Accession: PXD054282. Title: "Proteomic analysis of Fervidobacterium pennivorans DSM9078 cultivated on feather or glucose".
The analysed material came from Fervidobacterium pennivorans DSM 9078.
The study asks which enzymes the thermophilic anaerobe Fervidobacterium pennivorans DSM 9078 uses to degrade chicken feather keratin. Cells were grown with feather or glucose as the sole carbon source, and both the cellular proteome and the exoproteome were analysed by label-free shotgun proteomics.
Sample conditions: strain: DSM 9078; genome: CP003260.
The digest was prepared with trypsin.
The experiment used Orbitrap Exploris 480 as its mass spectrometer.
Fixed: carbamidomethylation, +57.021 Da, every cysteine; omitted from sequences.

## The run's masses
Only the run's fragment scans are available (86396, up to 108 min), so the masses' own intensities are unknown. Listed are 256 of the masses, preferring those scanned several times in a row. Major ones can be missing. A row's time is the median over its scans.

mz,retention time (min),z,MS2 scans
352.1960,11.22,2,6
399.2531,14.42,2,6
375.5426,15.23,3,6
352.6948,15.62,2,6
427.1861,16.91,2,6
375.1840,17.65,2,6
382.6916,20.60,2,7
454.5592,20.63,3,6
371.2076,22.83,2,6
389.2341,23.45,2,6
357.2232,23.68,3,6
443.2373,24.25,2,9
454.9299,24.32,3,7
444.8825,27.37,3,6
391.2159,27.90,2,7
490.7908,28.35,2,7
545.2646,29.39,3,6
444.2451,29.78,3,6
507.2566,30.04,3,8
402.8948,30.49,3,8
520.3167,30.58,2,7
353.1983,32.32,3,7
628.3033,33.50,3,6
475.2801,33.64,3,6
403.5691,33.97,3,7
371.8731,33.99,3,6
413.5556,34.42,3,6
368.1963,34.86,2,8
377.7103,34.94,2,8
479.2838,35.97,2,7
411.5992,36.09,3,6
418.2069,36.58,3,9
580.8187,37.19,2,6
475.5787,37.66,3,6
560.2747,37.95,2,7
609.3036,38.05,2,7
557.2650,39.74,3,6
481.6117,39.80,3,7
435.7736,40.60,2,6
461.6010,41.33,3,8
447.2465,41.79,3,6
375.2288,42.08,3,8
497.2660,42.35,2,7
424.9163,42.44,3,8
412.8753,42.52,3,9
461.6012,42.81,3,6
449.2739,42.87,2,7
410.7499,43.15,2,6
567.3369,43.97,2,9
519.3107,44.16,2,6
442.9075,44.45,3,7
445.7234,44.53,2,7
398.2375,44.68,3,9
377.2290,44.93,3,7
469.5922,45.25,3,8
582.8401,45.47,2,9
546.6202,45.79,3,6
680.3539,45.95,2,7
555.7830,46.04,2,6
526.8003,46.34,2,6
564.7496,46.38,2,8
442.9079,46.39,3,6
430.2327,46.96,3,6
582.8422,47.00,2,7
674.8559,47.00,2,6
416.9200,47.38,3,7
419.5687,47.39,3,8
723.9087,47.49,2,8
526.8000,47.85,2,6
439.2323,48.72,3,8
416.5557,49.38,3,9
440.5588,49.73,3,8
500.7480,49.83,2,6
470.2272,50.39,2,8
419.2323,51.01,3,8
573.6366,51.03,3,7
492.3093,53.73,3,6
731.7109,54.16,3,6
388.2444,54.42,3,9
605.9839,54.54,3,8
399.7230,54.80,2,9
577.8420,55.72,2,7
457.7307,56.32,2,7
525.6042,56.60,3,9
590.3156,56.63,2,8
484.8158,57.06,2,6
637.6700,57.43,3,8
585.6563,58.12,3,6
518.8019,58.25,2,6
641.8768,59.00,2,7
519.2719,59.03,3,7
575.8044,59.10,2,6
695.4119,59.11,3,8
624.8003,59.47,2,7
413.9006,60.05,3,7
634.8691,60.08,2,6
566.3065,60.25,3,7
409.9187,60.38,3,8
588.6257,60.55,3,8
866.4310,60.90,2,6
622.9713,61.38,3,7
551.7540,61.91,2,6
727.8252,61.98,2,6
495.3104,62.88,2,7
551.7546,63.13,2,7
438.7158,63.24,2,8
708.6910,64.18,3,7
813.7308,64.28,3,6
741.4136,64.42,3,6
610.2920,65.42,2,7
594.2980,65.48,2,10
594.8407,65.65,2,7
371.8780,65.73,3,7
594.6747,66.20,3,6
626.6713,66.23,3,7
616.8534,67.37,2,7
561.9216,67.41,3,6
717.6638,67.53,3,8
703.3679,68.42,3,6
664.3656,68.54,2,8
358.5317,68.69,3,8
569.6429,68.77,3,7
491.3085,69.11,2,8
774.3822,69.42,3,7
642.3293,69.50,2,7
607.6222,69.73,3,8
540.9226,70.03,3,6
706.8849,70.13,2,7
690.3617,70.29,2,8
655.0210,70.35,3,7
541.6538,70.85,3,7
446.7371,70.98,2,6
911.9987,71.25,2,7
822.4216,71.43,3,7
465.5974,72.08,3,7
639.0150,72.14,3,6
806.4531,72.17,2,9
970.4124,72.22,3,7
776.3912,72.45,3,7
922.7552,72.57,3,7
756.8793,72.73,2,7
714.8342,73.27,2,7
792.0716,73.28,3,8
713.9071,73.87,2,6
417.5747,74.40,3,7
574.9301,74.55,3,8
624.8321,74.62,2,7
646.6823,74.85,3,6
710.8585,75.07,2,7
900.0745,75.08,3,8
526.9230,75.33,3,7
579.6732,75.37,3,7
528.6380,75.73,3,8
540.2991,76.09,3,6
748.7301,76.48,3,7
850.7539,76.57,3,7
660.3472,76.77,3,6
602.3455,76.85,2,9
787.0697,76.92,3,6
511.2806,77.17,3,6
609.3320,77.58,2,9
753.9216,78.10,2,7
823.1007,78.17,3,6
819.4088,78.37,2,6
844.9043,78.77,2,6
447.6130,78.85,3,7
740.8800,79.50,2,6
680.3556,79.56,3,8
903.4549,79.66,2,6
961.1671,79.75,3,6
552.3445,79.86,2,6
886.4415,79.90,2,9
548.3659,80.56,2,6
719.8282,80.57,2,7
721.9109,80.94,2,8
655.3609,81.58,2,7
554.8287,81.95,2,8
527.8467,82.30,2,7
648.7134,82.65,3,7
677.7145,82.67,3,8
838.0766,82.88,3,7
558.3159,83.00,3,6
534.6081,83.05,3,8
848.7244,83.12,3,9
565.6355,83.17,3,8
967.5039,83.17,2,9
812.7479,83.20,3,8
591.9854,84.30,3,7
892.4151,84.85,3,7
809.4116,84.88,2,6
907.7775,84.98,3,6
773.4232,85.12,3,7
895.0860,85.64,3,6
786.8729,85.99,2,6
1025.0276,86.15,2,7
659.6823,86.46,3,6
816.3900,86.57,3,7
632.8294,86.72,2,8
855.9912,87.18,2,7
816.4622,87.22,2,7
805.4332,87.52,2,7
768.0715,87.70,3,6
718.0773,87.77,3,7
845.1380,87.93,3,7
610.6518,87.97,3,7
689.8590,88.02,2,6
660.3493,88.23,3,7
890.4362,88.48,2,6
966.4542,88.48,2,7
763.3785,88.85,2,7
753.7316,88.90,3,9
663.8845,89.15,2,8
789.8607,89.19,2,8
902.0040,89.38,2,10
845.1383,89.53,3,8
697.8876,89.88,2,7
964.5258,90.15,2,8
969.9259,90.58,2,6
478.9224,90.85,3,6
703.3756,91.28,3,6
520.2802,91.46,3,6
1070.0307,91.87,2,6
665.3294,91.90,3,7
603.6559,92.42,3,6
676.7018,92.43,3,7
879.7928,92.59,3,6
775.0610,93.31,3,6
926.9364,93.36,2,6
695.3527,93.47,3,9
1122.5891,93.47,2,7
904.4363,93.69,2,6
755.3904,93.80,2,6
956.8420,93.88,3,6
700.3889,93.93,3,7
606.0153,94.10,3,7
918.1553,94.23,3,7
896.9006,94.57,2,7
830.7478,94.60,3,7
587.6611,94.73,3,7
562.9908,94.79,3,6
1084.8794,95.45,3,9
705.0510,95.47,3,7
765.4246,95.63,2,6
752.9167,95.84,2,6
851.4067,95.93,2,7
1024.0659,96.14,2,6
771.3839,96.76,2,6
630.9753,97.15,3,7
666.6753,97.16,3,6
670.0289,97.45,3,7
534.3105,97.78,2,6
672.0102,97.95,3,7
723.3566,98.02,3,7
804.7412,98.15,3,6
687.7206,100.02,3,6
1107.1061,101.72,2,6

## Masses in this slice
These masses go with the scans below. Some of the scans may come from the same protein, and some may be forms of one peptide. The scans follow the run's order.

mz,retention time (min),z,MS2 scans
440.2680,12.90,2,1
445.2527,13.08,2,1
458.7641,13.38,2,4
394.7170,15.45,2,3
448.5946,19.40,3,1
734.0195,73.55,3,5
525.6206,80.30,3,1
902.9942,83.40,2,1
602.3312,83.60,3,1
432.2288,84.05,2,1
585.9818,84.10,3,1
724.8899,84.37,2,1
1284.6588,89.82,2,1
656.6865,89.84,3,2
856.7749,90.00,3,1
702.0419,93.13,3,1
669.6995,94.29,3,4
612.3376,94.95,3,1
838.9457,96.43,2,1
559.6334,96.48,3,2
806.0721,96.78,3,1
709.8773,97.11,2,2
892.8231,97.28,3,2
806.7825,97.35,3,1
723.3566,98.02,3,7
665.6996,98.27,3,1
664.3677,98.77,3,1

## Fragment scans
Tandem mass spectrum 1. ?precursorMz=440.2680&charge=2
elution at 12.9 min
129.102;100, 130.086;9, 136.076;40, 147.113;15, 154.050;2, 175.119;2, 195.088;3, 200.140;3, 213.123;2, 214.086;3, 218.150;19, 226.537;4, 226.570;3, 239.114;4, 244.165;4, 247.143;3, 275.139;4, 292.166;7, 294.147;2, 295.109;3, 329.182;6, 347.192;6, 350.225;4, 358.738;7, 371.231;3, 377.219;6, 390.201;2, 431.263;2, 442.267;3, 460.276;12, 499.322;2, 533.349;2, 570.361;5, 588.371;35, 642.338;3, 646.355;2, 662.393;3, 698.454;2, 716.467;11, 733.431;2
Assigned peaks: 129.102 [y1-18]; 130.086 [y1-17]; 136.076 [immonium Y]; 147.113 [y1]; 200.140 [y2-18]; 218.150 [y2]; 275.139 [b2-17]; 292.166 [b2]; 329.182 [y3-18]; 347.192 [y3]; 350.225 [y6-17(2+)]; 358.738 [y6(2+)]; 371.231 [int(KIE)]; 431.263 [prec-18(2+)]; 442.267 [y4-18]; 460.276 [y4]; 499.322 [int(KKIE)]; 533.349 [b4]; 570.361 [y5-18]; 588.371 [y5]; 662.393 [b5]; 698.454 [y6-18]; 716.467 [y6]; 733.431 [b6]
First choice: YKKIEAK
Confidence: high, 99%

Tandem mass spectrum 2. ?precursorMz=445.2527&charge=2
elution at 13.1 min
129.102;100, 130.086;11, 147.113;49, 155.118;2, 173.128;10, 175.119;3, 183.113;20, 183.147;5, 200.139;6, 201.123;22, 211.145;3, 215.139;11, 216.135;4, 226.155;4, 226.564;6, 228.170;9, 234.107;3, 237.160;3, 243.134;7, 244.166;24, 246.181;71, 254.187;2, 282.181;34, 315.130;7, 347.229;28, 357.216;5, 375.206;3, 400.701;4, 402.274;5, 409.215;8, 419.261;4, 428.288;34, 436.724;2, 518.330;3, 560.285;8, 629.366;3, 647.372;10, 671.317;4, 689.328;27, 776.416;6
Assigned peaks: 129.102 [y1-18]; 130.086 [y1-17]; 147.113 [y1]; 215.139 [a2]; 243.134 [b2]; 419.261 [y4]; 518.330 [y5]; 629.366 [y6-18]; 647.372 [y6]; 776.416 [y7]
First choice: LEEVSKGK
Confidence: high, 99%

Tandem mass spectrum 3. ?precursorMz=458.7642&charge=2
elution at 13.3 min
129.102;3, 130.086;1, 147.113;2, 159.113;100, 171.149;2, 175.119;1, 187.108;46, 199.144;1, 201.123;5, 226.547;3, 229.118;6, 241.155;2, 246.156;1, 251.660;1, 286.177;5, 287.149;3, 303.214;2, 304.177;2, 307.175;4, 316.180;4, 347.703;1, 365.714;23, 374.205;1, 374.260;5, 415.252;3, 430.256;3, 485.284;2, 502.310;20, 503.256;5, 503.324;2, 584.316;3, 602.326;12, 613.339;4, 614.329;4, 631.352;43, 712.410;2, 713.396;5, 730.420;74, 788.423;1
Assigned peaks: 129.102 [y1-18]; 130.086 [y1-17]; 147.113 [y1]; 159.113 [a2]; 171.149 [int(VV-28)]; 187.108 [b2]; 199.144 [int(VV)]; 201.123 [int(VE-28)]; 229.118 [int(VE)]; 251.660 [y4(2+)]; 286.177 [b3]; 303.214 [y2]; 307.175 [y5-18(2+)]; 316.180 [y5(2+)]; 365.714 [y6(2+)]; 415.252 [y7(2+)]; 485.284 [y4-17]; 502.310 [y4]; 613.339 [y5-18]; 614.329 [y5-17]; 631.352 [y5]; 712.410 [y6-18]; 713.396 [y6-17]; 730.420 [y6]
First choice: SVVEQARK
Confidence: high, 99%

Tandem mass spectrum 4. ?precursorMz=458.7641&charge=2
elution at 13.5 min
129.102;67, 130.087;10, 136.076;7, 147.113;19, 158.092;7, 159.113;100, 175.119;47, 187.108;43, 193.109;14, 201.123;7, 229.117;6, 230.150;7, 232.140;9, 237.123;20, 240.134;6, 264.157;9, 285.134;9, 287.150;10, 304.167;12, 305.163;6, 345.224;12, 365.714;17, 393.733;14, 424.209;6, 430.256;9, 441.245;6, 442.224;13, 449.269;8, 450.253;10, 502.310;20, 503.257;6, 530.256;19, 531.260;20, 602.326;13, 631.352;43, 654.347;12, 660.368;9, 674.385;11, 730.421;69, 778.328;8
The same precursor as scan 3 and at about the same time. Shared peaks include that scan's b2, y1, y4, y5, y6 and y6(2+).
Assigned peaks: 129.102 [y1-18]; 130.087 [y1-17]; 147.113 [y1]; 159.113 [a2]; 187.108 [b2]; 201.123 [int(VE-28)]; 229.117 [int(VE)]; 365.714 [y6(2+)]; 450.253 [prec-17(2+)]; 502.310 [y4]; 631.352 [y5]; 730.421 [y6]
First choice: SVVEQARK
Confidence: fairly high, 95%

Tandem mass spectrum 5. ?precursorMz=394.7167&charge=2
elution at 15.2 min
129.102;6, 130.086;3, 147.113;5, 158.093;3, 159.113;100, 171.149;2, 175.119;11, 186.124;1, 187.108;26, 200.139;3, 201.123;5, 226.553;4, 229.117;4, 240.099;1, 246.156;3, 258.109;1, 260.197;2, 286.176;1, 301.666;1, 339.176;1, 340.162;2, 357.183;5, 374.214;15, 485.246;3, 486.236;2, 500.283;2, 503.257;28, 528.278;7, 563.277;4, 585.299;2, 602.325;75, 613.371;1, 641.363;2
Compared with scan 4, this peptide measures about 128.09 Da lighter. Recurring here: that scan's b2. Shifted by that mass, divided by the ion's charge: that scan's y4 to 374.214 (y3 here), y5 to 503.257 (y4 here), y6 to 602.325 (y5 here), y6(2+) to 301.666 (y5(2+) here).
Assigned peaks: 158.093 [y1-17]; 159.113 [a2]; 175.119 [y1]; 187.108 [b2]; 201.123 [int(VE-28)]; 229.117 [int(VE)]; 240.099 [int(EQ-18)]; 246.156 [y2]; 258.109 [int(EQ)]; 286.176 [b3]; 301.666 [y5(2+)]; 374.214 [y3]; 485.246 [y4-18]; 486.236 [y4-17]; 503.257 [y4]; 585.299 [y5-17]; 602.325 [y5]
First choice: SVVEQAR
Confidence: high, 99%

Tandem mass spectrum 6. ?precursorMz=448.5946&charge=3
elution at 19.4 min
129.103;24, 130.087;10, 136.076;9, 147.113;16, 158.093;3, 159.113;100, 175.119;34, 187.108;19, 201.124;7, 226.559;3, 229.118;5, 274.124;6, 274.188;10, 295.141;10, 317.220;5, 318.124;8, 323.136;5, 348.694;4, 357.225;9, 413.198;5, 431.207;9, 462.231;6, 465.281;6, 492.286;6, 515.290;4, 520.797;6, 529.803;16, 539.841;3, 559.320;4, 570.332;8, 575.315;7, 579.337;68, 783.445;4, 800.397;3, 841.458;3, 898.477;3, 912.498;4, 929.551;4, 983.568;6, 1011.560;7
Relative to scan 3, the neutral mass is about 427.25 Da heavier. The peaks in common include scan 3's b2 and y1. Moved by the same mass, divided by the ion's charge: scan 3's y4 to 929.551 (y8 here), y4(2+) to 465.281 (y8(2+) here), y5(2+) to 529.803 (y9(2+) here), y6(2+) to 579.337 (y10(2+) here).
Assigned peaks: 129.103 [y1-18]; 130.087 [y1-17]; 147.113 [y1]; 159.113 [y3(2+)]; 187.108 [b2]; 201.124 [int(VE-28)]; 229.118 [int(VE)]; 317.220 [y3]; 465.281 [y8(2+)]; 520.797 [y9-18(2+)]; 529.803 [y9(2+)]; 570.332 [y10-18(2+)]; 579.337 [y10(2+)]; 929.551 [y8]
First choice: SVVEQARKEGIK
Confidence: fairly high, 90%

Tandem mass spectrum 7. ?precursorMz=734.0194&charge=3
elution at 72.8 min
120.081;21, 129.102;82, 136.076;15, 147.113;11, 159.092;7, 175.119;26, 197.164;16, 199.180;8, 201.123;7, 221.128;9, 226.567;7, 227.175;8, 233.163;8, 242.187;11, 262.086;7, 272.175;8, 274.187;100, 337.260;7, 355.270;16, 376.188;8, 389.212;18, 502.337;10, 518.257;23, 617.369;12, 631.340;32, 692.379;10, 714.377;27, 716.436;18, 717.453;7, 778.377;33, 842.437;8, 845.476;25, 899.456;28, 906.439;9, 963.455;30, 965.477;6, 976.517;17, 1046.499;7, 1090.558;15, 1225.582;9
Assigned peaks: 120.081 [immonium F]; 175.119 [y1]; 199.180 [int(LI-28)]; 227.175 [int(LI)]; 242.187 [b2]; 262.086 [int(NM[+15.9949])]; 274.187 [y2]; 337.260 [b3-18]; 355.270 [b3]; 376.188 [int(IFD)]; 389.212 [y3]; 502.337 [b4]; 518.257 [y4]; 617.369 [b5]; 631.340 [y5]; 714.377 [y6-64]; 716.436 [b6]; 778.377 [y6]; 842.437 [y7-64]; 845.476 [b7]; 899.456 [y8-64]; 906.439 [y7]; 963.455 [y8]; 976.517 [b8]; 1046.499 [y9-64]; 1090.558 [b9]
First choice: KLIFDVEMNM[+15.9949]GQM[+15.9949]LEDVR
Confidence: high, 99%

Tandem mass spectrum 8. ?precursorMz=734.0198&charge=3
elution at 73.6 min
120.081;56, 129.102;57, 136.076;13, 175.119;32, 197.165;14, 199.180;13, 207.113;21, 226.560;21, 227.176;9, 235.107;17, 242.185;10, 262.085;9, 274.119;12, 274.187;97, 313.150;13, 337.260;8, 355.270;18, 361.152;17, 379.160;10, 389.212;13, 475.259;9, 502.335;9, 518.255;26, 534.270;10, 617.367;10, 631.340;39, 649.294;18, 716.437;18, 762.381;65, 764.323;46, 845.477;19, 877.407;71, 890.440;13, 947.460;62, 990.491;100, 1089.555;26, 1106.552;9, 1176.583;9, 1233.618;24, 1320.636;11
The same precursor as scan 7. A modification may sit on another residue here, which would move the fragments between the two sites. Shared peaks include that scan's b5, b6, b7, y1, y2, y3, y4 and y5.
Assigned peaks: 120.081 [immonium F]; 175.119 [y1]; 199.180 [int(LI-28)]; 227.176 [int(LI)]; 242.185 [b2]; 262.085 [int(M[+15.9949]N)]; 274.187 [y2]; 337.260 [b3-18]; 355.270 [b3]; 389.212 [y3]; 502.335 [b4]; 518.255 [y4]; 617.367 [b5]; 631.340 [y5]; 716.437 [b6]; 762.381 [y6]; 845.477 [b7]; 890.440 [y7]; 947.460 [y8]; 1106.552 [b9]
First choice: KLIFDVEM[+15.9949]NM[+15.9949]GQMLEDVR
Confidence: high, 99%
Looks chimeric with: FSGSVLIDDEVMR (2+, m/z 734.36): 235.107 [b2]; 379.160 [b4]; 534.270 [y4]; 649.294 [y5]; 764.323 [y6]; 877.407 [y7]; 990.491 [y8]; 1089.555 [y9]; 1233.618 [y11]

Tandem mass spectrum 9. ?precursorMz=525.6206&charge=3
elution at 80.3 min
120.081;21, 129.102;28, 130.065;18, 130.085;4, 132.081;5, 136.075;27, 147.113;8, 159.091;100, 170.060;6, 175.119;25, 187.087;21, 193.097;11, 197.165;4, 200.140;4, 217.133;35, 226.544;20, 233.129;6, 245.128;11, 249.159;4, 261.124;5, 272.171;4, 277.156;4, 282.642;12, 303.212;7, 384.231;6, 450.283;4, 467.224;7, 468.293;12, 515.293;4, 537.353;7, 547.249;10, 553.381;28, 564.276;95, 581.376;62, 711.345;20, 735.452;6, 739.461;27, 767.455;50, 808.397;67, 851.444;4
Assigned peaks: 120.081 [immonium F]; 136.075 [immonium Y]; 159.091 [immonium W]; 175.119 [y1]; 217.133 [int(PF-28)]; 233.129 [int(PY-28)]; 245.128 [int(PF)]; 261.124 [int(PY)]; 282.642 [y4(2+)]; 384.231 [b6(2+)]; 450.283 [b4-18]; 467.224 [y3]; 468.293 [b4]; 547.249 [y4-17]; 553.381 [a5]; 564.276 [y4]; 581.376 [b5]; 711.345 [y5]; 739.461 [a6]; 767.455 [b6]; 808.397 [y6]
First choice: RPITLWPFPYER
Confidence: high, 99%

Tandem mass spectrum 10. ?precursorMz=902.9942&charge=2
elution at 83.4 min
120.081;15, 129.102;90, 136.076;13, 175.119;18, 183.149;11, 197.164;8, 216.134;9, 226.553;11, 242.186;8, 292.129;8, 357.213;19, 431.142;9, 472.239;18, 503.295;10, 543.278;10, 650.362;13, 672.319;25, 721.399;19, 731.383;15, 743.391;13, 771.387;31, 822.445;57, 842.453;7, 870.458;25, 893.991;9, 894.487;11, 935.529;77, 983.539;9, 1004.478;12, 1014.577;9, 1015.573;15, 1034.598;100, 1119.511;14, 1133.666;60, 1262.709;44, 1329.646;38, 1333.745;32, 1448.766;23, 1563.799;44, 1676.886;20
Assigned peaks: 120.081 [immonium F]; 175.119 [y1]; 242.186 [b2]; 357.213 [b3]; 431.142 [int(DDAE)]; 472.239 [b4]; 503.295 [y5]; 543.278 [b5]; 650.362 [y6]; 672.319 [b6]; 721.399 [y7]; 743.391 [a7]; 771.387 [b7]; 822.445 [y8]; 870.458 [b8]; 893.991 [prec-18(2+)]; 894.487 [prec-17(2+)]; 935.529 [y9]; 983.539 [b9]; 1034.598 [y10]; 1133.666 [y11]; 1262.709 [y12]; 1333.745 [y13]; 1448.766 [y14]; 1563.799 [y15]; 1676.886 [y16]
First choice: KLDDAEVVITAFGTVAR
Confidence: high, 99%

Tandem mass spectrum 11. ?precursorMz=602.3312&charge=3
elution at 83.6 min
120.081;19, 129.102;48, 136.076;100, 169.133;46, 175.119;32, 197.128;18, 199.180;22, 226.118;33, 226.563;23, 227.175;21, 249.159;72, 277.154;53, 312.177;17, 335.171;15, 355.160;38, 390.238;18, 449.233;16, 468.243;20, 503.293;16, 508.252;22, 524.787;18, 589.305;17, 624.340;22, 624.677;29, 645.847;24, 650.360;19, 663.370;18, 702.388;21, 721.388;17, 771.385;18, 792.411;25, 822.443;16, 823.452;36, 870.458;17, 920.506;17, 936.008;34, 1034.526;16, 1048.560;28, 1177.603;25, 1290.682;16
Same neutral mass as scan 10, at another charge and at about the same time. Recurring here: that scan's b7, b8, y1, y5, y6, y7 and y8.
Assigned peaks: 120.081 [immonium F]; 175.119 [y1]; 503.293 [y5]; 650.360 [y6]; 721.388 [y7]; 771.385 [b7]; 822.443 [y8]; 870.458 [b8]
First choice: KLDDAEVVITAFGTVAR
Confidence: fairly high, 90%

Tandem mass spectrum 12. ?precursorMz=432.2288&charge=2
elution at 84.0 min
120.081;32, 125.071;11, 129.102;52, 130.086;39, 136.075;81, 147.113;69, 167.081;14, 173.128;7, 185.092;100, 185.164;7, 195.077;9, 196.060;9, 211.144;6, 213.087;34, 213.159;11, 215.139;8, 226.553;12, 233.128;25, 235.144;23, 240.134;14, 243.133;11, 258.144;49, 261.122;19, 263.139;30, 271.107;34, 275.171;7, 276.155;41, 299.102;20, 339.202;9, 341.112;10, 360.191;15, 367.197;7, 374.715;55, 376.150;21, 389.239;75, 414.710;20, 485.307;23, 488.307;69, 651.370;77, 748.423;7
Assigned peaks: 129.102 [y1-18]; 130.086 [y1-17]; 136.075 [immonium Y]; 147.113 [y1]; 185.092 [a2]; 185.164 [int(VL-28)]; 195.077 [b2-18]; 213.087 [b2]; 213.159 [int(VL)]; 215.139 [int(LE-28)]; 233.128 [int(PY-28)]; 235.144 [int(YV-28)]; 243.133 [int(LE)]; 258.144 [y2-18]; 261.122 [int(PY)]; 263.139 [int(YV)]; 276.155 [y2]; 360.191 [int(PYV)]; 374.715 [y6(2+)]; 376.150 [b3]; 389.239 [y3]; 488.307 [y4]; 651.370 [y5]; 748.423 [y6]
First choice: DPYVLEK
Confidence: high, 99%

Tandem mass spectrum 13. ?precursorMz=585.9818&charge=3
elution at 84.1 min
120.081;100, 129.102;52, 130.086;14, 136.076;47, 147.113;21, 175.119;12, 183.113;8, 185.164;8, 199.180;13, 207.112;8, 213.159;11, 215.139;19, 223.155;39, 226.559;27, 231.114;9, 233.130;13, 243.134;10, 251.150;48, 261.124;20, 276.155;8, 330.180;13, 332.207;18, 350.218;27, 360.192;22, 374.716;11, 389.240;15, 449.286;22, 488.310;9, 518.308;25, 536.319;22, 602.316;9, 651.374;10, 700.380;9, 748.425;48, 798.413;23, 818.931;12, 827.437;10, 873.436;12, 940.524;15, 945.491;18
Relative to scan 12, this peptide measures about 892.48 Da heavier. Shared peaks include scan 12's y1, y2, y3, y4, y5, y6 and y6(2+).
Assigned peaks: 120.081 [immonium F]; 129.102 [y1-18]; 130.086 [y1-17]; 136.076 [immonium Y]; 147.113 [y1]; 185.164 [int(IV-28)]; 213.159 [int(IV)]; 215.139 [int(LE-28)]; 223.155 [a2]; 233.130 [int(PY-28)]; 243.134 [int(LE)]; 251.150 [b2]; 261.124 [int(PY)]; 276.155 [y2]; 332.207 [b3-18]; 350.218 [b3]; 360.192 [int(PYV)]; 374.716 [y6(2+)]; 389.240 [y3]; 449.286 [b4]; 488.310 [y4]; 518.308 [b5-18]; 536.319 [b5]; 602.316 [int(PYVLE)]; 651.374 [y5]; 748.425 [y6]; 798.413 [b7]; 827.437 [y7-18]
First choice: HIVVSFDID[-18.0106]PYVLEK
Confidence: fairly high, 90%

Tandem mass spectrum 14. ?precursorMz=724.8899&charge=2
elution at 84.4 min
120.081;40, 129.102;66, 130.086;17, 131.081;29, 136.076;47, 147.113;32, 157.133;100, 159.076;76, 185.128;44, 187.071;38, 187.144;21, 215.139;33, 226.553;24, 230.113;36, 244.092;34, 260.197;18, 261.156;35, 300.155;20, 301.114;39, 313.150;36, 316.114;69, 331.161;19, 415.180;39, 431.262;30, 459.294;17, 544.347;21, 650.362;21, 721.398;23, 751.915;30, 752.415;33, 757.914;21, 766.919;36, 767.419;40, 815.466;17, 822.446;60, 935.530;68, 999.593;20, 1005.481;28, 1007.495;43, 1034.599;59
Against scan 11, this peptide measures about 356.21 Da lighter. Recurring here: scan 11's y6, y7 and y8. Shifted by that mass: that scan's b7 to 415.180 (b4 here).
Assigned peaks: 120.081 [immonium F]; 159.076 [a2]; 187.071 [b2]; 300.155 [int(AEV)]; 316.114 [b3]; 415.180 [b4]; 650.362 [y6]; 721.398 [y7]; 822.446 [y8]; 935.530 [y9]; 1034.599 [y10]
First choice: DAEVVITAFGTVAR
Confidence: high, 99%

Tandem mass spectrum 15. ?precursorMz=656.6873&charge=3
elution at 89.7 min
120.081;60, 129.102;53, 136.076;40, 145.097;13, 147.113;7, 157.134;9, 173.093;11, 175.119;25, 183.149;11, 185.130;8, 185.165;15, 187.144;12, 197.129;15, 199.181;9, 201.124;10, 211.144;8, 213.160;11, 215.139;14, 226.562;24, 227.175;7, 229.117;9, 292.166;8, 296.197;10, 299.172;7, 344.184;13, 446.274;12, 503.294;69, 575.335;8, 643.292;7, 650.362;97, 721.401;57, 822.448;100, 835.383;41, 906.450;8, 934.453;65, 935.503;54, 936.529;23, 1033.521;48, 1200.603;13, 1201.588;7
Relative to scan 10, the neutral mass is about 163.07 Da heavier. Shared peaks include that scan's y1, y5, y6, y7 and y8. Shifted by that mass: scan 10's b6 to 835.383 (b7 here), b7 to 934.453 (b8 here), b8 to 1033.521 (b9 here).
Assigned peaks: 120.081 [immonium F]; 136.076 [immonium Y]; 145.097 [int(TA-28)]; 173.093 [int(TA)]; 175.119 [y1]; 185.165 [int(VI-28)]; 187.144 [int(IT-28)]; 197.129 [int(IT-18)]; 201.124 [int(TV)]; 213.160 [int(VI)]; 215.139 [int(IT)]; 229.117 [int(LD)]; 292.166 [b2]; 446.274 [y4]; 503.294 [y5]; 650.362 [y6]; 721.401 [y7]; 822.448 [y8]; 835.383 [b7]; 934.453 [b8]; 1033.521 [b9]
First choice: YKLDDAEVVITAFGTVAR
Confidence: high, 99%

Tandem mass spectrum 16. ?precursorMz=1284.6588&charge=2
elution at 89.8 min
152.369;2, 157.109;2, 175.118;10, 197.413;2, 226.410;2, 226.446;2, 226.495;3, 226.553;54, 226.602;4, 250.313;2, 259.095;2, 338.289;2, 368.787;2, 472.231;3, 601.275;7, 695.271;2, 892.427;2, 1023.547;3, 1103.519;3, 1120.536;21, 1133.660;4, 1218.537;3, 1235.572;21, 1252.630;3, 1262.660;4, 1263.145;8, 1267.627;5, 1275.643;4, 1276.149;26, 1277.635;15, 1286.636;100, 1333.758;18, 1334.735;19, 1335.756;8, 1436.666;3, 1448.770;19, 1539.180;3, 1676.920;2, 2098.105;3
Relative to scan 10, this peptide measures about 763.33 Da heavier. Shared peaks include that scan's y1, y11, y13 and y14. Moved by the same mass: that scan's b3 to 1120.536 (b8 here), b4 to 1235.572 (b9 here).
Assigned peaks: 157.109 [y1-18]; 175.118 [y1]; 472.231 [b3]; 601.275 [b4]; 892.427 [b6]; 1103.519 [b8-17]; 1120.536 [b8]; 1133.660 [y11]; 1218.537 [b9-17]; 1235.572 [b9]; 1275.643 [prec-18(2+)]; 1276.149 [prec-17(2+)]; 1333.758 [y13]; 1448.770 [y14]
First choice: RWEEYKLDDAEVVITAFGTVAR
Confidence: fairly high, 90%

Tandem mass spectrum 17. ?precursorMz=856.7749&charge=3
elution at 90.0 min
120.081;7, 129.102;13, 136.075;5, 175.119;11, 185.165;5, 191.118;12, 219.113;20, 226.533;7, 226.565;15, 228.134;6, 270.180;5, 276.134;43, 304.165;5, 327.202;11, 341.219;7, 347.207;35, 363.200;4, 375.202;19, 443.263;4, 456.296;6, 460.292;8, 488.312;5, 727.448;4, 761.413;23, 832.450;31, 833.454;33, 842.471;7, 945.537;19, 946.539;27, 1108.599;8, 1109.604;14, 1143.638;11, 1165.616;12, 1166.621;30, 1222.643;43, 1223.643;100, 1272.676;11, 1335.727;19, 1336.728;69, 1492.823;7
Assigned peaks: 120.081 [immonium F]; 136.075 [immonium Y]; 175.119 [y1]
First choice: RWEEYKLDDAEVVITAFGTVAR
Confidence: low, 60%
Looks chimeric with: AFGVLGGYIAGSETLVR (2+, m/z 855.46): 219.113 [b2]; 276.134 [b3]; 375.202 [b4]; 761.413 [y7]; 832.450 [y8]; 945.537 [y9]; 1108.599 [y10]; 1165.616 [y11]; 1222.643 [y12]; 1335.727 [y13]

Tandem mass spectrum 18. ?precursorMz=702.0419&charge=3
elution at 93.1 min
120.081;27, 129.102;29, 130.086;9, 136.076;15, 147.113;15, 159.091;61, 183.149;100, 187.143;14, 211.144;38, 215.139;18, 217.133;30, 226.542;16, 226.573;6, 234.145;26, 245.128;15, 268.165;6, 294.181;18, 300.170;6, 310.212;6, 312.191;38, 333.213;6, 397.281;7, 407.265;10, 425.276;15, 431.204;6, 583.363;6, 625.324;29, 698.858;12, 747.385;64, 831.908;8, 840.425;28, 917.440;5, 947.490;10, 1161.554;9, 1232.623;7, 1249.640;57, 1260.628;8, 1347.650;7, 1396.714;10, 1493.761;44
Assigned peaks: 120.081 [immonium F]; 129.102 [y1-18]; 130.086 [y1-17]; 136.076 [immonium Y]; 147.113 [y1]; 159.091 [immonium W]; 183.149 [a2]; 187.143 [int(IT-28)]; 211.144 [b2]; 215.139 [int(IT)]; 217.133 [int(PF-28)]; 234.145 [y2]; 245.128 [int(PF)]; 294.181 [b3-18]; 300.170 [int(LW)]; 312.191 [b3]; 333.213 [y3]; 397.281 [a4]; 407.265 [b4-18]; 425.276 [b4]; 431.204 [int(WPF)]; 625.324 [y10(2+)]; 698.858 [y11(2+)]; 747.385 [y12(2+)]; 831.908 [y13-17(2+)]; 840.425 [y13(2+)]; 947.490 [y15(2+)]; 1232.623 [y10-17]; 1249.640 [y10]; 1396.714 [y11]; 1493.761 [y12]
First choice: PITLWPFPYERLEEVSK
Confidence: high, 99%

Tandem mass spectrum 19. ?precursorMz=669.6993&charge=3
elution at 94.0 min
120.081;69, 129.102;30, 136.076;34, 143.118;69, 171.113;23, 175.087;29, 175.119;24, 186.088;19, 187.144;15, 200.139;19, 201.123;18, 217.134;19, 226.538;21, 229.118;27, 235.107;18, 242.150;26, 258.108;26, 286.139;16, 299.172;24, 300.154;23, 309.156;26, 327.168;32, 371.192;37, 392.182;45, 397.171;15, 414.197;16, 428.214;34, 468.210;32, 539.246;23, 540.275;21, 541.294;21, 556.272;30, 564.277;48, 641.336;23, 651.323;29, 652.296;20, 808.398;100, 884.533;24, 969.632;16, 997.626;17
Assigned peaks: 120.081 [immonium F]; 129.102 [a2]; 136.076 [immonium Y]; 175.119 [y1]; 564.277 [y4]; 808.398 [y6]; 884.533 [b8]; 997.626 [b9]
First choice: VGLFRPITLW[+15.9949]PFPYER
Confidence: low, 40%

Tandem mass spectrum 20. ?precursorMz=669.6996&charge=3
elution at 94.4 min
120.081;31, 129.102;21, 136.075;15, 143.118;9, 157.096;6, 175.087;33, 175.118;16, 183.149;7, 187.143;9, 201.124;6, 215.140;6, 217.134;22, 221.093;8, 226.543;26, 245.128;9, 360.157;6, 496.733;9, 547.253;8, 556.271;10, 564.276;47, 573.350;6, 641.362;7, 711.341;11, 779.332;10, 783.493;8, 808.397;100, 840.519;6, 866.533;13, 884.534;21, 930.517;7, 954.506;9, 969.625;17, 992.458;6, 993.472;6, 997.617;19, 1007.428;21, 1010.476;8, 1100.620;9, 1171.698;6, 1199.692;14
Relative to scan 9, this peptide measures about 432.24 Da heavier. Shared peaks include scan 9's y1, y4, y5 and y6. Shifted by that mass: scan 9's b6 to 1199.692 (b10 here).
Assigned peaks: 120.081 [immonium F]; 129.102 [a2]; 136.075 [immonium Y]; 157.096 [b2]; 175.118 [y1]; 187.143 [int(IT-28)]; 215.140 [int(IT)]; 217.134 [int(PF-28)]; 245.128 [int(PF)]; 496.733 [y7-18(2+)]; 547.253 [y4-17]; 564.276 [y4]; 573.350 [b5]; 711.341 [y5]; 783.493 [b7]; 808.397 [y6]; 866.533 [b8-18]; 884.534 [b8]; 954.506 [y15(2+)]; 969.625 [a9]; 992.458 [y7-18]; 997.617 [b9]; 1010.476 [y7]; 1171.698 [a10]; 1199.692 [b10]
First choice: VGLFRPITLW[+15.9949]PFPYER
Confidence: fairly high, 90%

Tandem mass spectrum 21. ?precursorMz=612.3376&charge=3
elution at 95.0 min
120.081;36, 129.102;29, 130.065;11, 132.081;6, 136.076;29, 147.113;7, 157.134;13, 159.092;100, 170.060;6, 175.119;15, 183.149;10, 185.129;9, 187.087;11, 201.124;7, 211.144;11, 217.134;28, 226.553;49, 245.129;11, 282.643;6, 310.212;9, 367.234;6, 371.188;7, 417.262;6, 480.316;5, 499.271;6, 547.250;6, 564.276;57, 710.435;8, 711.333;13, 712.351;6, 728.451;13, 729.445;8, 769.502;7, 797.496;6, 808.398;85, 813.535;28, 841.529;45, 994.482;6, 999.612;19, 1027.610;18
Compared with scan 9, the neutral mass is about 260.15 Da heavier. The peaks in common include that scan's y1, y4, y4(2+) and y6. Shifted by that mass: that scan's b4 to 728.451 (b6 here), b5 to 841.529 (b7 here), b6 to 1027.610 (b8 here).
Assigned peaks: 120.081 [immonium F]; 136.076 [immonium Y]; 159.092 [immonium W]; 175.119 [y1]; 183.149 [int(PI-28)]; 211.144 [int(PI)]; 217.134 [int(PF-28)]; 245.129 [int(PF)]; 282.643 [y4(2+)]; 417.262 [b3]; 547.250 [y4-17]; 564.276 [y4]; 710.435 [b6-18]; 728.451 [b6]; 808.398 [y6]; 813.535 [a7]; 841.529 [b7]; 994.482 [y7]; 999.612 [a8]; 1027.610 [b8]
First choice: LFRPITLWPFPYER
Confidence: high, 99%

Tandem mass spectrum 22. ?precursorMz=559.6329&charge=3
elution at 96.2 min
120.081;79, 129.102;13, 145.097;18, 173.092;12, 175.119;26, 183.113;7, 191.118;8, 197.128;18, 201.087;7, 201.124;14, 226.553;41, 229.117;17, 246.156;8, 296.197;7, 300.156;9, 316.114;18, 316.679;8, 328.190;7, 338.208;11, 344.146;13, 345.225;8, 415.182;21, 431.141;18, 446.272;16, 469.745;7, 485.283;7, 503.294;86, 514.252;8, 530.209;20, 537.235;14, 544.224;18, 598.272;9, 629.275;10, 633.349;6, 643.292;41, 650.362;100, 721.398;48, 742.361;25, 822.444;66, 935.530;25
Relative to scan 11, this peptide measures about 128.09 Da lighter. Recurring here: scan 11's y1, y5, y6, y7 and y8. Moved by the same mass: scan 11's b7 to 643.292 (b6 here), b8 to 742.361 (b7 here).
Assigned peaks: 120.081 [immonium F]; 145.097 [int(TA-28)]; 173.092 [int(TA)]; 175.119 [y1]; 201.087 [int(AE)]; 201.124 [a2]; 229.117 [b2]; 246.156 [y2]; 300.156 [int(AEV)]; 316.114 [int(DAE)]; 316.679 [y6-18(2+)]; 344.146 [b3]; 345.225 [y3]; 415.182 [b4]; 431.141 [int(DDAE)]; 446.272 [y4]; 485.283 [y5-18]; 503.294 [y5]; 544.224 [b5]; 643.292 [b6]; 650.362 [y6]; 721.398 [y7]; 742.361 [b7]; 822.444 [y8]; 935.530 [y9]
First choice: LDDAEVVITAFGTVAR
Confidence: high, 99%

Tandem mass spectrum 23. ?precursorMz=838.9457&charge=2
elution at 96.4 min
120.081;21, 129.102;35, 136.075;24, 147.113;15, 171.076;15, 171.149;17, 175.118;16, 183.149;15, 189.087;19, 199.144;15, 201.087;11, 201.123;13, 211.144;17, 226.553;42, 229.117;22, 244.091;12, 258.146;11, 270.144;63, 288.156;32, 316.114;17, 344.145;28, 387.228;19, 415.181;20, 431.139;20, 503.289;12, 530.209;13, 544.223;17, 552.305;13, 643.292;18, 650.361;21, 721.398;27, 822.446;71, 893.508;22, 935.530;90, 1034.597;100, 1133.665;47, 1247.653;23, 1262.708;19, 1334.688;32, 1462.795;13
Same neutral mass as scan 22, at another charge and at about the same time. The peaks in common include that scan's b5, b6, y1, y5, y6, y7, y8 and y9.
Assigned peaks: 120.081 [immonium F]; 171.149 [int(VV-28)]; 175.118 [y1]; 199.144 [int(VV)]; 201.087 [int(AE)]; 201.123 [a2]; 229.117 [b2]; 258.146 [int(GTV)]; 316.114 [int(DAE)]; 344.145 [b3]; 415.181 [b4]; 431.139 [int(DDAE)]; 503.289 [y5]; 544.223 [b5]; 643.292 [b6]; 650.361 [y6]; 721.398 [y7]; 822.446 [y8]; 935.530 [y9]; 1034.597 [y10]; 1133.665 [y11]; 1262.708 [y12]
First choice: LDDAEVVITAFGTVAR
Confidence: high, 99%
Looks chimeric with: STVVVNEPILKSPQELLDYIEK (3+, m/z 838.79): 147.113 [y1]; 189.087 [b2]; 288.156 [b3]; 552.305 [y4]; 1247.653 [y10]; 1334.688 [y11]

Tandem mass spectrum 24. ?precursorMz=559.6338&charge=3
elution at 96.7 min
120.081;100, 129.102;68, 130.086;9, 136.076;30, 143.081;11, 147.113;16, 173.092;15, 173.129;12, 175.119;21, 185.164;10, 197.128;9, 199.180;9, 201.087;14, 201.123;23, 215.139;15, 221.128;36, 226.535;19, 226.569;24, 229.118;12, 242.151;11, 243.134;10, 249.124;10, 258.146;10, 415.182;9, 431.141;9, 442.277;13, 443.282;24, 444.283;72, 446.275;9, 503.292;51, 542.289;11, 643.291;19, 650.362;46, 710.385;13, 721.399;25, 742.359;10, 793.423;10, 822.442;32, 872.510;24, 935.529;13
The same precursor as scan 22. Recurring here: that scan's b7, y1, y4, y5, y6, y7, y8 and y9.
Assigned peaks: 120.081 [immonium F]; 173.092 [int(TA)]; 175.119 [y1]; 197.128 [int(IT-18)]; 201.087 [int(AE)]; 201.123 [a2]; 215.139 [int(IT)]; 229.118 [b2]; 258.146 [int(GTV)]; 415.182 [b4]; 431.141 [int(DDAE)]; 446.275 [y4]; 503.292 [y5]; 643.291 [b6]; 650.362 [y6]; 721.399 [y7]; 742.359 [b7]; 822.442 [y8]; 935.529 [y9]
First choice: LDDAEVVITAFGTVAR
Confidence: high, 99%

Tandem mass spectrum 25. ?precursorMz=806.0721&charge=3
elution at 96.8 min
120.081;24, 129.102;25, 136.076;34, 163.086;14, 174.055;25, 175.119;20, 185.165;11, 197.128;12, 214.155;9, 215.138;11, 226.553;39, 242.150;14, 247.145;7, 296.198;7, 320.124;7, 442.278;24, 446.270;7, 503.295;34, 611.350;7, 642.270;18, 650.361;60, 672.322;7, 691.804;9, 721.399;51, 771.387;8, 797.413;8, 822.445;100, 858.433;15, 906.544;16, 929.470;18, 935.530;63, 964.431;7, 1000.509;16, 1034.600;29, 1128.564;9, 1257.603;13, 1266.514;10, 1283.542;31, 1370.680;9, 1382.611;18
Compared with scan 15, this peptide measures about 448.15 Da heavier. The peaks in common include scan 15's y1, y4, y5, y6, y7 and y8. Shifted by that mass: scan 15's b7 to 1283.542 (b10 here), b8 to 1382.611 (b11 here).
Assigned peaks: 120.081 [immonium F]; 136.076 [immonium Y]; 163.086 [a1]; 175.119 [y1]; 197.128 [int(IT-18)]; 215.138 [int(IT)]; 320.124 [b2]; 446.270 [y4]; 503.295 [y5]; 642.270 [b10(2+)]; 650.361 [y6]; 691.804 [b11(2+)]; 721.399 [y7]; 822.445 [y8]; 935.530 [y9]; 1034.600 [y10]; 1266.514 [b10-17]; 1283.542 [b10]; 1382.611 [b11]
First choice: W[+3.9949]EEYKLDDAEVVITAFGTVAR
Confidence: fairly high, 90%

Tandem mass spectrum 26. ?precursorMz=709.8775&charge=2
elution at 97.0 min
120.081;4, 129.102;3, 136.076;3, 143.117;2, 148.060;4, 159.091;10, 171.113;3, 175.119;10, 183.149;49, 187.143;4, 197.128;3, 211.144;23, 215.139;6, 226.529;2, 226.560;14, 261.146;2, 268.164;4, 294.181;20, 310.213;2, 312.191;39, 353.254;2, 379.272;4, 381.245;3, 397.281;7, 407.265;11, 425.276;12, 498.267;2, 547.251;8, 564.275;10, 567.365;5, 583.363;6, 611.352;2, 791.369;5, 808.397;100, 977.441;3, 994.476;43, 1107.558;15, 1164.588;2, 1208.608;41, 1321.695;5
Relative to scan 9, this peptide measures about 156.10 Da lighter. Shared peaks include that scan's y1, y4 and y6. Moved by the same mass: scan 9's b4 to 312.191 (b3 here), b5 to 425.276 (b4 here), b6 to 611.352 (b5 here).
Assigned peaks: 120.081 [immonium F]; 136.076 [immonium Y]; 159.091 [immonium W]; 175.119 [y1]; 183.149 [a2]; 187.143 [int(IT-28)]; 197.128 [int(IT-18)]; 211.144 [b2]; 215.139 [int(IT)]; 294.181 [b3-18]; 312.191 [b3]; 397.281 [a4]; 407.265 [b4-18]; 425.276 [b4]; 498.267 [int(TLWP)]; 547.251 [y4-17]; 564.275 [y4]; 583.363 [a5]; 611.352 [b5]; 791.369 [y6-17]; 808.397 [y6]; 977.441 [y7-17]; 994.476 [y7]; 1107.558 [y8]; 1208.608 [y9]; 1321.695 [y10]
First choice: PITLWPFPYER
Confidence: high, 99%

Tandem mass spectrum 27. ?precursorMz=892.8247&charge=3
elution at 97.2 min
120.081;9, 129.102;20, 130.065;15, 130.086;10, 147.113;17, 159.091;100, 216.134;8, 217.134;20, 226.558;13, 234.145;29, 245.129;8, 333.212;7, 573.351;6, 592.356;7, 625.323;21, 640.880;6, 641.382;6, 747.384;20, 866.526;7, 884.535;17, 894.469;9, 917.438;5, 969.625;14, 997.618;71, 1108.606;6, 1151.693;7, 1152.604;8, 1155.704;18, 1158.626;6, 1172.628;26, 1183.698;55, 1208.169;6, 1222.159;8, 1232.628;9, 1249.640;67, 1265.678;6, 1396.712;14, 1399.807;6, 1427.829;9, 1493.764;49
Against scan 18, this peptide measures about 572.35 Da heavier. Recurring here: that scan's y1, y2, y3, y10, y10(2+), y11, y12 and y12(2+). Moved by the same mass: that scan's b3 to 884.535 (b8 here), b4 to 997.618 (b9 here).
Assigned peaks: 120.081 [immonium F]; 129.102 [a2]; 130.086 [y1-17]; 147.113 [y1]; 159.091 [immonium W]; 216.134 [y2-18]; 217.134 [int(PF-28)]; 234.145 [y2]; 245.129 [int(PF)]; 333.212 [y3]; 573.351 [b5]; 592.356 [b10(2+)]; 625.323 [y10(2+)]; 640.880 [b11(2+)]; 641.382 [b11(2+) M+1]; 747.384 [y12(2+)]; 866.526 [b8-18]; 884.535 [b8]; 969.625 [a9]; 997.618 [b9]; 1155.704 [a10]; 1172.628 [b19(2+)]; 1183.698 [b10]; 1222.159 [b20(2+)]; 1249.640 [y10]; 1265.678 [b21(2+)]; 1396.712 [y11]; 1427.829 [b12]; 1493.764 [y12]
First choice: VGLFRPITLWPFPYERLEEVSK
Confidence: fairly high, 90%

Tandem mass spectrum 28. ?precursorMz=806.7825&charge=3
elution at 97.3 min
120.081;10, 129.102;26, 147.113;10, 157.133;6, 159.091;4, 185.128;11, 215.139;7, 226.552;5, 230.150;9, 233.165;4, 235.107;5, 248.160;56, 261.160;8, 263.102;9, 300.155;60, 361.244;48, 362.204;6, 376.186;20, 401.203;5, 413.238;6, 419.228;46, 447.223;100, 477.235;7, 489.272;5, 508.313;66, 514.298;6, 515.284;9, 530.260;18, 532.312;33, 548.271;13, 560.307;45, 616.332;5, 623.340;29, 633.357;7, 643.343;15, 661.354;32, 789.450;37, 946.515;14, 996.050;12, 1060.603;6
Assigned peaks: 120.081 [immonium F]; 159.091 [immonium W]; 300.155 [b3]; 661.354 [y10(2+)]; 946.515 [y15(2+)]; 996.050 [y16(2+)]
First choice: EGIKVGLFRPITLWPFPYER
Confidence: low, 60%

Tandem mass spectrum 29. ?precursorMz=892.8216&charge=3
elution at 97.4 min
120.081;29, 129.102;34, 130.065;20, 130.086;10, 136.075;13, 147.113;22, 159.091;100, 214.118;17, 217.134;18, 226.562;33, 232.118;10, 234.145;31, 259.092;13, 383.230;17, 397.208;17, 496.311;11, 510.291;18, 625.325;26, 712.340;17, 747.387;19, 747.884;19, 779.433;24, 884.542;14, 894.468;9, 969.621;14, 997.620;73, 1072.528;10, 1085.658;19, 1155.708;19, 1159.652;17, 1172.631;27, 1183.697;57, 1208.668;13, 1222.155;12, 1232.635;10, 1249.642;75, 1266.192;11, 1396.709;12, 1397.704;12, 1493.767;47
Same precursor as scan 27 and at about the same time. Recurring here: that scan's b20(2+), y1, y2, y10, y10(2+), y11, y12 and y12(2+).
Assigned peaks: 120.081 [immonium F]; 129.102 [a2]; 130.086 [y1-17]; 136.075 [immonium Y]; 147.113 [y1]; 159.091 [immonium W]; 234.145 [y2]; 259.092 [int(EE)]; 625.325 [y10(2+)]; 747.387 [y12(2+)]; 747.884 [y12(2+) M+1]; 884.542 [b8]; 969.621 [a9]; 997.620 [b9]; 1155.708 [a10]; 1172.631 [b19(2+)]; 1183.697 [b10]; 1222.155 [b20(2+)]; 1249.642 [y10]; 1396.709 [y11]; 1397.704 [y11 M+1]; 1493.767 [y12]
First choice: VGLFRPITLWPFPYERLEEVSK
Confidence: fairly high, 90%

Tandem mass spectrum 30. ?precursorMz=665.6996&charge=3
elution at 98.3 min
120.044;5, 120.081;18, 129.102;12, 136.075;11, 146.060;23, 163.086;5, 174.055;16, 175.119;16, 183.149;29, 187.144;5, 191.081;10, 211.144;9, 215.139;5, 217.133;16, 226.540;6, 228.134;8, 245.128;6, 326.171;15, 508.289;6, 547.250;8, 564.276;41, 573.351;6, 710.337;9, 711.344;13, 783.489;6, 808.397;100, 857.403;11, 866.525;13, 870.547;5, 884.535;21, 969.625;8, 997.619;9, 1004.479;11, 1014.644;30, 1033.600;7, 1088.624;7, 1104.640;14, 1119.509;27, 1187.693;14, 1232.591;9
Against scan 20, this peptide measures about 12.00 Da lighter. The peaks in common include that scan's b5, b7, b8, b9, y1, y4, y5 and y6. Shifted by that mass: that scan's b10 to 1187.693.
Assigned peaks: 120.081 [immonium F]; 129.102 [a2]; 136.075 [immonium Y]; 175.119 [y1]; 183.149 [int(PI-28)]; 187.144 [int(IT-28)]; 211.144 [int(PI)]; 215.139 [int(IT)]; 217.133 [int(PF-28)]; 245.128 [int(PF)]; 547.250 [y4-17]; 564.276 [y4]; 573.351 [b5]; 711.344 [y5]; 783.489 [b7]; 808.397 [y6]; 866.525 [b8-18]; 884.535 [b8]; 969.625 [a9]; 997.619 [b9]; 1187.693 [b10]
First choice: VGLFRPITLW[+3.9949]PFPYER
Confidence: fairly high, 90%

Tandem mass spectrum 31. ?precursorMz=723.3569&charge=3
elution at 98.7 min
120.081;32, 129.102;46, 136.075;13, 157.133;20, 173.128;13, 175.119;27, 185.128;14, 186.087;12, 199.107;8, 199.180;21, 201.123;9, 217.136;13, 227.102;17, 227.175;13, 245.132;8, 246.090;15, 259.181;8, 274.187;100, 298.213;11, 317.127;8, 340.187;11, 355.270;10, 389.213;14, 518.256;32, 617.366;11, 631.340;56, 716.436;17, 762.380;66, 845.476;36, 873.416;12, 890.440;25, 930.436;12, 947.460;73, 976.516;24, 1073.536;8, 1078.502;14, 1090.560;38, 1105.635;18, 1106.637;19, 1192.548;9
Against scan 7, this peptide measures about 31.99 Da lighter. Recurring here: scan 7's b7, b8, b9, y1, y2, y3, y4 and y5.
Assigned peaks: 120.081 [immonium F]; 175.119 [y1]; 186.087 [int(GQ)]; 199.180 [int(LI-28)]; 217.136 [int(ML-28)]; 227.175 [int(LI)]; 245.132 [int(ML)]; 246.090 [int(MN)]; 274.187 [y2]; 317.127 [int(MGQ)]; 355.270 [b3]; 389.213 [y3]; 518.256 [y4]; 617.366 [b5]; 631.340 [y5]; 716.436 [b6]; 762.380 [y6]; 845.476 [b7]; 873.416 [y7-17]; 890.440 [y7]; 930.436 [y8-17]; 947.460 [y8]; 976.516 [b8]; 1073.536 [b9-17]; 1078.502 [y9]; 1090.560 [b9]; 1192.548 [y10]
First choice: KLIFDVEMNMGQMLEDVR
Confidence: high, 99%

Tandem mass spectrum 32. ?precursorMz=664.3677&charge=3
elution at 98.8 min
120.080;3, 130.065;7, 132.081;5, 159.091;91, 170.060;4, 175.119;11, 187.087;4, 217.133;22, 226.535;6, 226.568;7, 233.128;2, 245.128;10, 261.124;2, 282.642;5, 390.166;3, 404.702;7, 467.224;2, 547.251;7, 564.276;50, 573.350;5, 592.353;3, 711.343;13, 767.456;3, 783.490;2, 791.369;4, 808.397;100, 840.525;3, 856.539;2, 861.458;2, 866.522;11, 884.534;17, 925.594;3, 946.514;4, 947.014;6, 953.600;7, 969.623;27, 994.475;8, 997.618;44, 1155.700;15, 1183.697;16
Relative to scan 30, the neutral mass is about 4.00 Da lighter. Recurring here: that scan's b5, b7, b8, b9, y1, y4, y5 and y6. Shifted by that mass: scan 30's b10 to 1183.697.
Assigned peaks: 120.080 [immonium F]; 159.091 [immonium W]; 175.119 [y1]; 217.133 [int(PF-28)]; 233.128 [int(PY-28)]; 245.128 [int(PF)]; 261.124 [int(PY)]; 282.642 [y4(2+)]; 390.166 [int(PYE)]; 404.702 [y6(2+)]; 467.224 [y3]; 547.251 [y4-17]; 564.276 [y4]; 573.350 [b5]; 592.353 [b10(2+)]; 711.343 [y5]; 783.490 [b7]; 791.369 [y6-17]; 808.397 [y6]; 856.539 [a8]; 861.458 [y13(2+)]; 866.522 [b8-18]; 884.534 [b8]; 946.514 [y15(2+)]; 947.014 [y15(2+) M+1]; 969.623 [a9]; 994.475 [y7]; 997.618 [b9]; 1155.700 [a10]; 1183.697 [b10]
First choice: VGLFRPITLWPFPYER
Confidence: high, 99%

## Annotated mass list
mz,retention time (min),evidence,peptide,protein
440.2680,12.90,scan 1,YKKIEAK,"2-oxoacid:ferredoxin oxidoreductase, alpha subunit (H9UAE7)"
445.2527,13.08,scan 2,LEEVSKGK,"2-oxoacid:ferredoxin oxidoreductase, alpha subunit (H9UAE7)"
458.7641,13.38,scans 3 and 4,SVVEQARK,"2-oxoacid:ferredoxin oxidoreductase, alpha subunit (H9UAE7)"
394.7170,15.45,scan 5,SVVEQAR,"2-oxoacid:ferredoxin oxidoreductase, alpha subunit (H9UAE7)"
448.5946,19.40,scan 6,SVVEQARKEGIK,"2-oxoacid:ferredoxin oxidoreductase, alpha subunit (H9UAE7)"
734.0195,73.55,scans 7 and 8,KLIFDVEM[+15.9949]NM[+15.9949]GQMLEDVR,"2-oxoacid:ferredoxin oxidoreductase, alpha subunit (H9UAE7)"
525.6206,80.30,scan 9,RPITLWPFPYER,"2-oxoacid:ferredoxin oxidoreductase, alpha subunit (H9UAE7)"
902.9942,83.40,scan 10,KLDDAEVVITAFGTVAR,"2-oxoacid:ferredoxin oxidoreductase, alpha subunit (H9UAE7)"
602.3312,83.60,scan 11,KLDDAEVVITAFGTVAR,"2-oxoacid:ferredoxin oxidoreductase, alpha subunit (H9UAE7)"
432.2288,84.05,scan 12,DPYVLEK,"2-oxoacid:ferredoxin oxidoreductase, alpha subunit (H9UAE7)"
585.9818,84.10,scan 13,HIVVSFDID[-18.0106]PYVLEK,"2-oxoacid:ferredoxin oxidoreductase, alpha subunit (H9UAE7)"
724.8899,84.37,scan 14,DAEVVITAFGTVAR,"2-oxoacid:ferredoxin oxidoreductase, alpha subunit (H9UAE7)"
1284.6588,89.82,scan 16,RWEEYKLDDAEVVITAFGTVAR,"2-oxoacid:ferredoxin oxidoreductase, alpha subunit (H9UAE7)"
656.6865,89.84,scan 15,YKLDDAEVVITAFGTVAR,"2-oxoacid:ferredoxin oxidoreductase, alpha subunit (H9UAE7)"
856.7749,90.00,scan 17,RWEEYKLDDAEVVITAFGTVAR (uncertain),"2-oxoacid:ferredoxin oxidoreductase, alpha subunit (H9UAE7), if the peptide is right"
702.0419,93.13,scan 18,PITLWPFPYERLEEVSK,"2-oxoacid:ferredoxin oxidoreductase, alpha subunit (H9UAE7)"
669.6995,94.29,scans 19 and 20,VGLFRPITLW[+15.9949]PFPYER,"2-oxoacid:ferredoxin oxidoreductase, alpha subunit (H9UAE7)"
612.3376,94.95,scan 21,LFRPITLWPFPYER,"2-oxoacid:ferredoxin oxidoreductase, alpha subunit (H9UAE7)"
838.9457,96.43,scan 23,LDDAEVVITAFGTVAR,"2-oxoacid:ferredoxin oxidoreductase, alpha subunit (H9UAE7)"
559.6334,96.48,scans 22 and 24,LDDAEVVITAFGTVAR,"2-oxoacid:ferredoxin oxidoreductase, alpha subunit (H9UAE7)"
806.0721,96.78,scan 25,W[+3.9949]EEYKLDDAEVVITAFGTVAR,"2-oxoacid:ferredoxin oxidoreductase, alpha subunit (H9UAE7)"
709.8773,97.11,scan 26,PITLWPFPYER,"2-oxoacid:ferredoxin oxidoreductase, alpha subunit (H9UAE7)"
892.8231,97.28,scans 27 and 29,VGLFRPITLWPFPYERLEEVSK,"2-oxoacid:ferredoxin oxidoreductase, alpha subunit (H9UAE7)"
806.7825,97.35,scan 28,EGIKVGLFRPITLWPFPYER (uncertain),"2-oxoacid:ferredoxin oxidoreductase, alpha subunit (H9UAE7), if the peptide is right"
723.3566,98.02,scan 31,KLIFDVEMNMGQMLEDVR,"2-oxoacid:ferredoxin oxidoreductase, alpha subunit (H9UAE7)"
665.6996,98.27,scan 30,VGLFRPITLW[+3.9949]PFPYER,"2-oxoacid:ferredoxin oxidoreductase, alpha subunit (H9UAE7)"
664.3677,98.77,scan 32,VGLFRPITLWPFPYER,"2-oxoacid:ferredoxin oxidoreductase, alpha subunit (H9UAE7)"

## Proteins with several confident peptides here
- Scans 1, 2, 3, 4, 5, 6, 7, 8, 9, 10, 11, 12, 13, 14, 15, 16, 18, 20, 21, 22, 23, 24, 25, 26, 27, 29, 30, 31 and 32: 20 peptides of 2-oxoacid:ferredoxin oxidoreductase, alpha subunit (Ferpe_0349, H9UAE7). These scans cover residues 208-222, 231-237, 240-261 and 265-318 of its 353 residues. Scans 17, 19 and 28 may belong here too.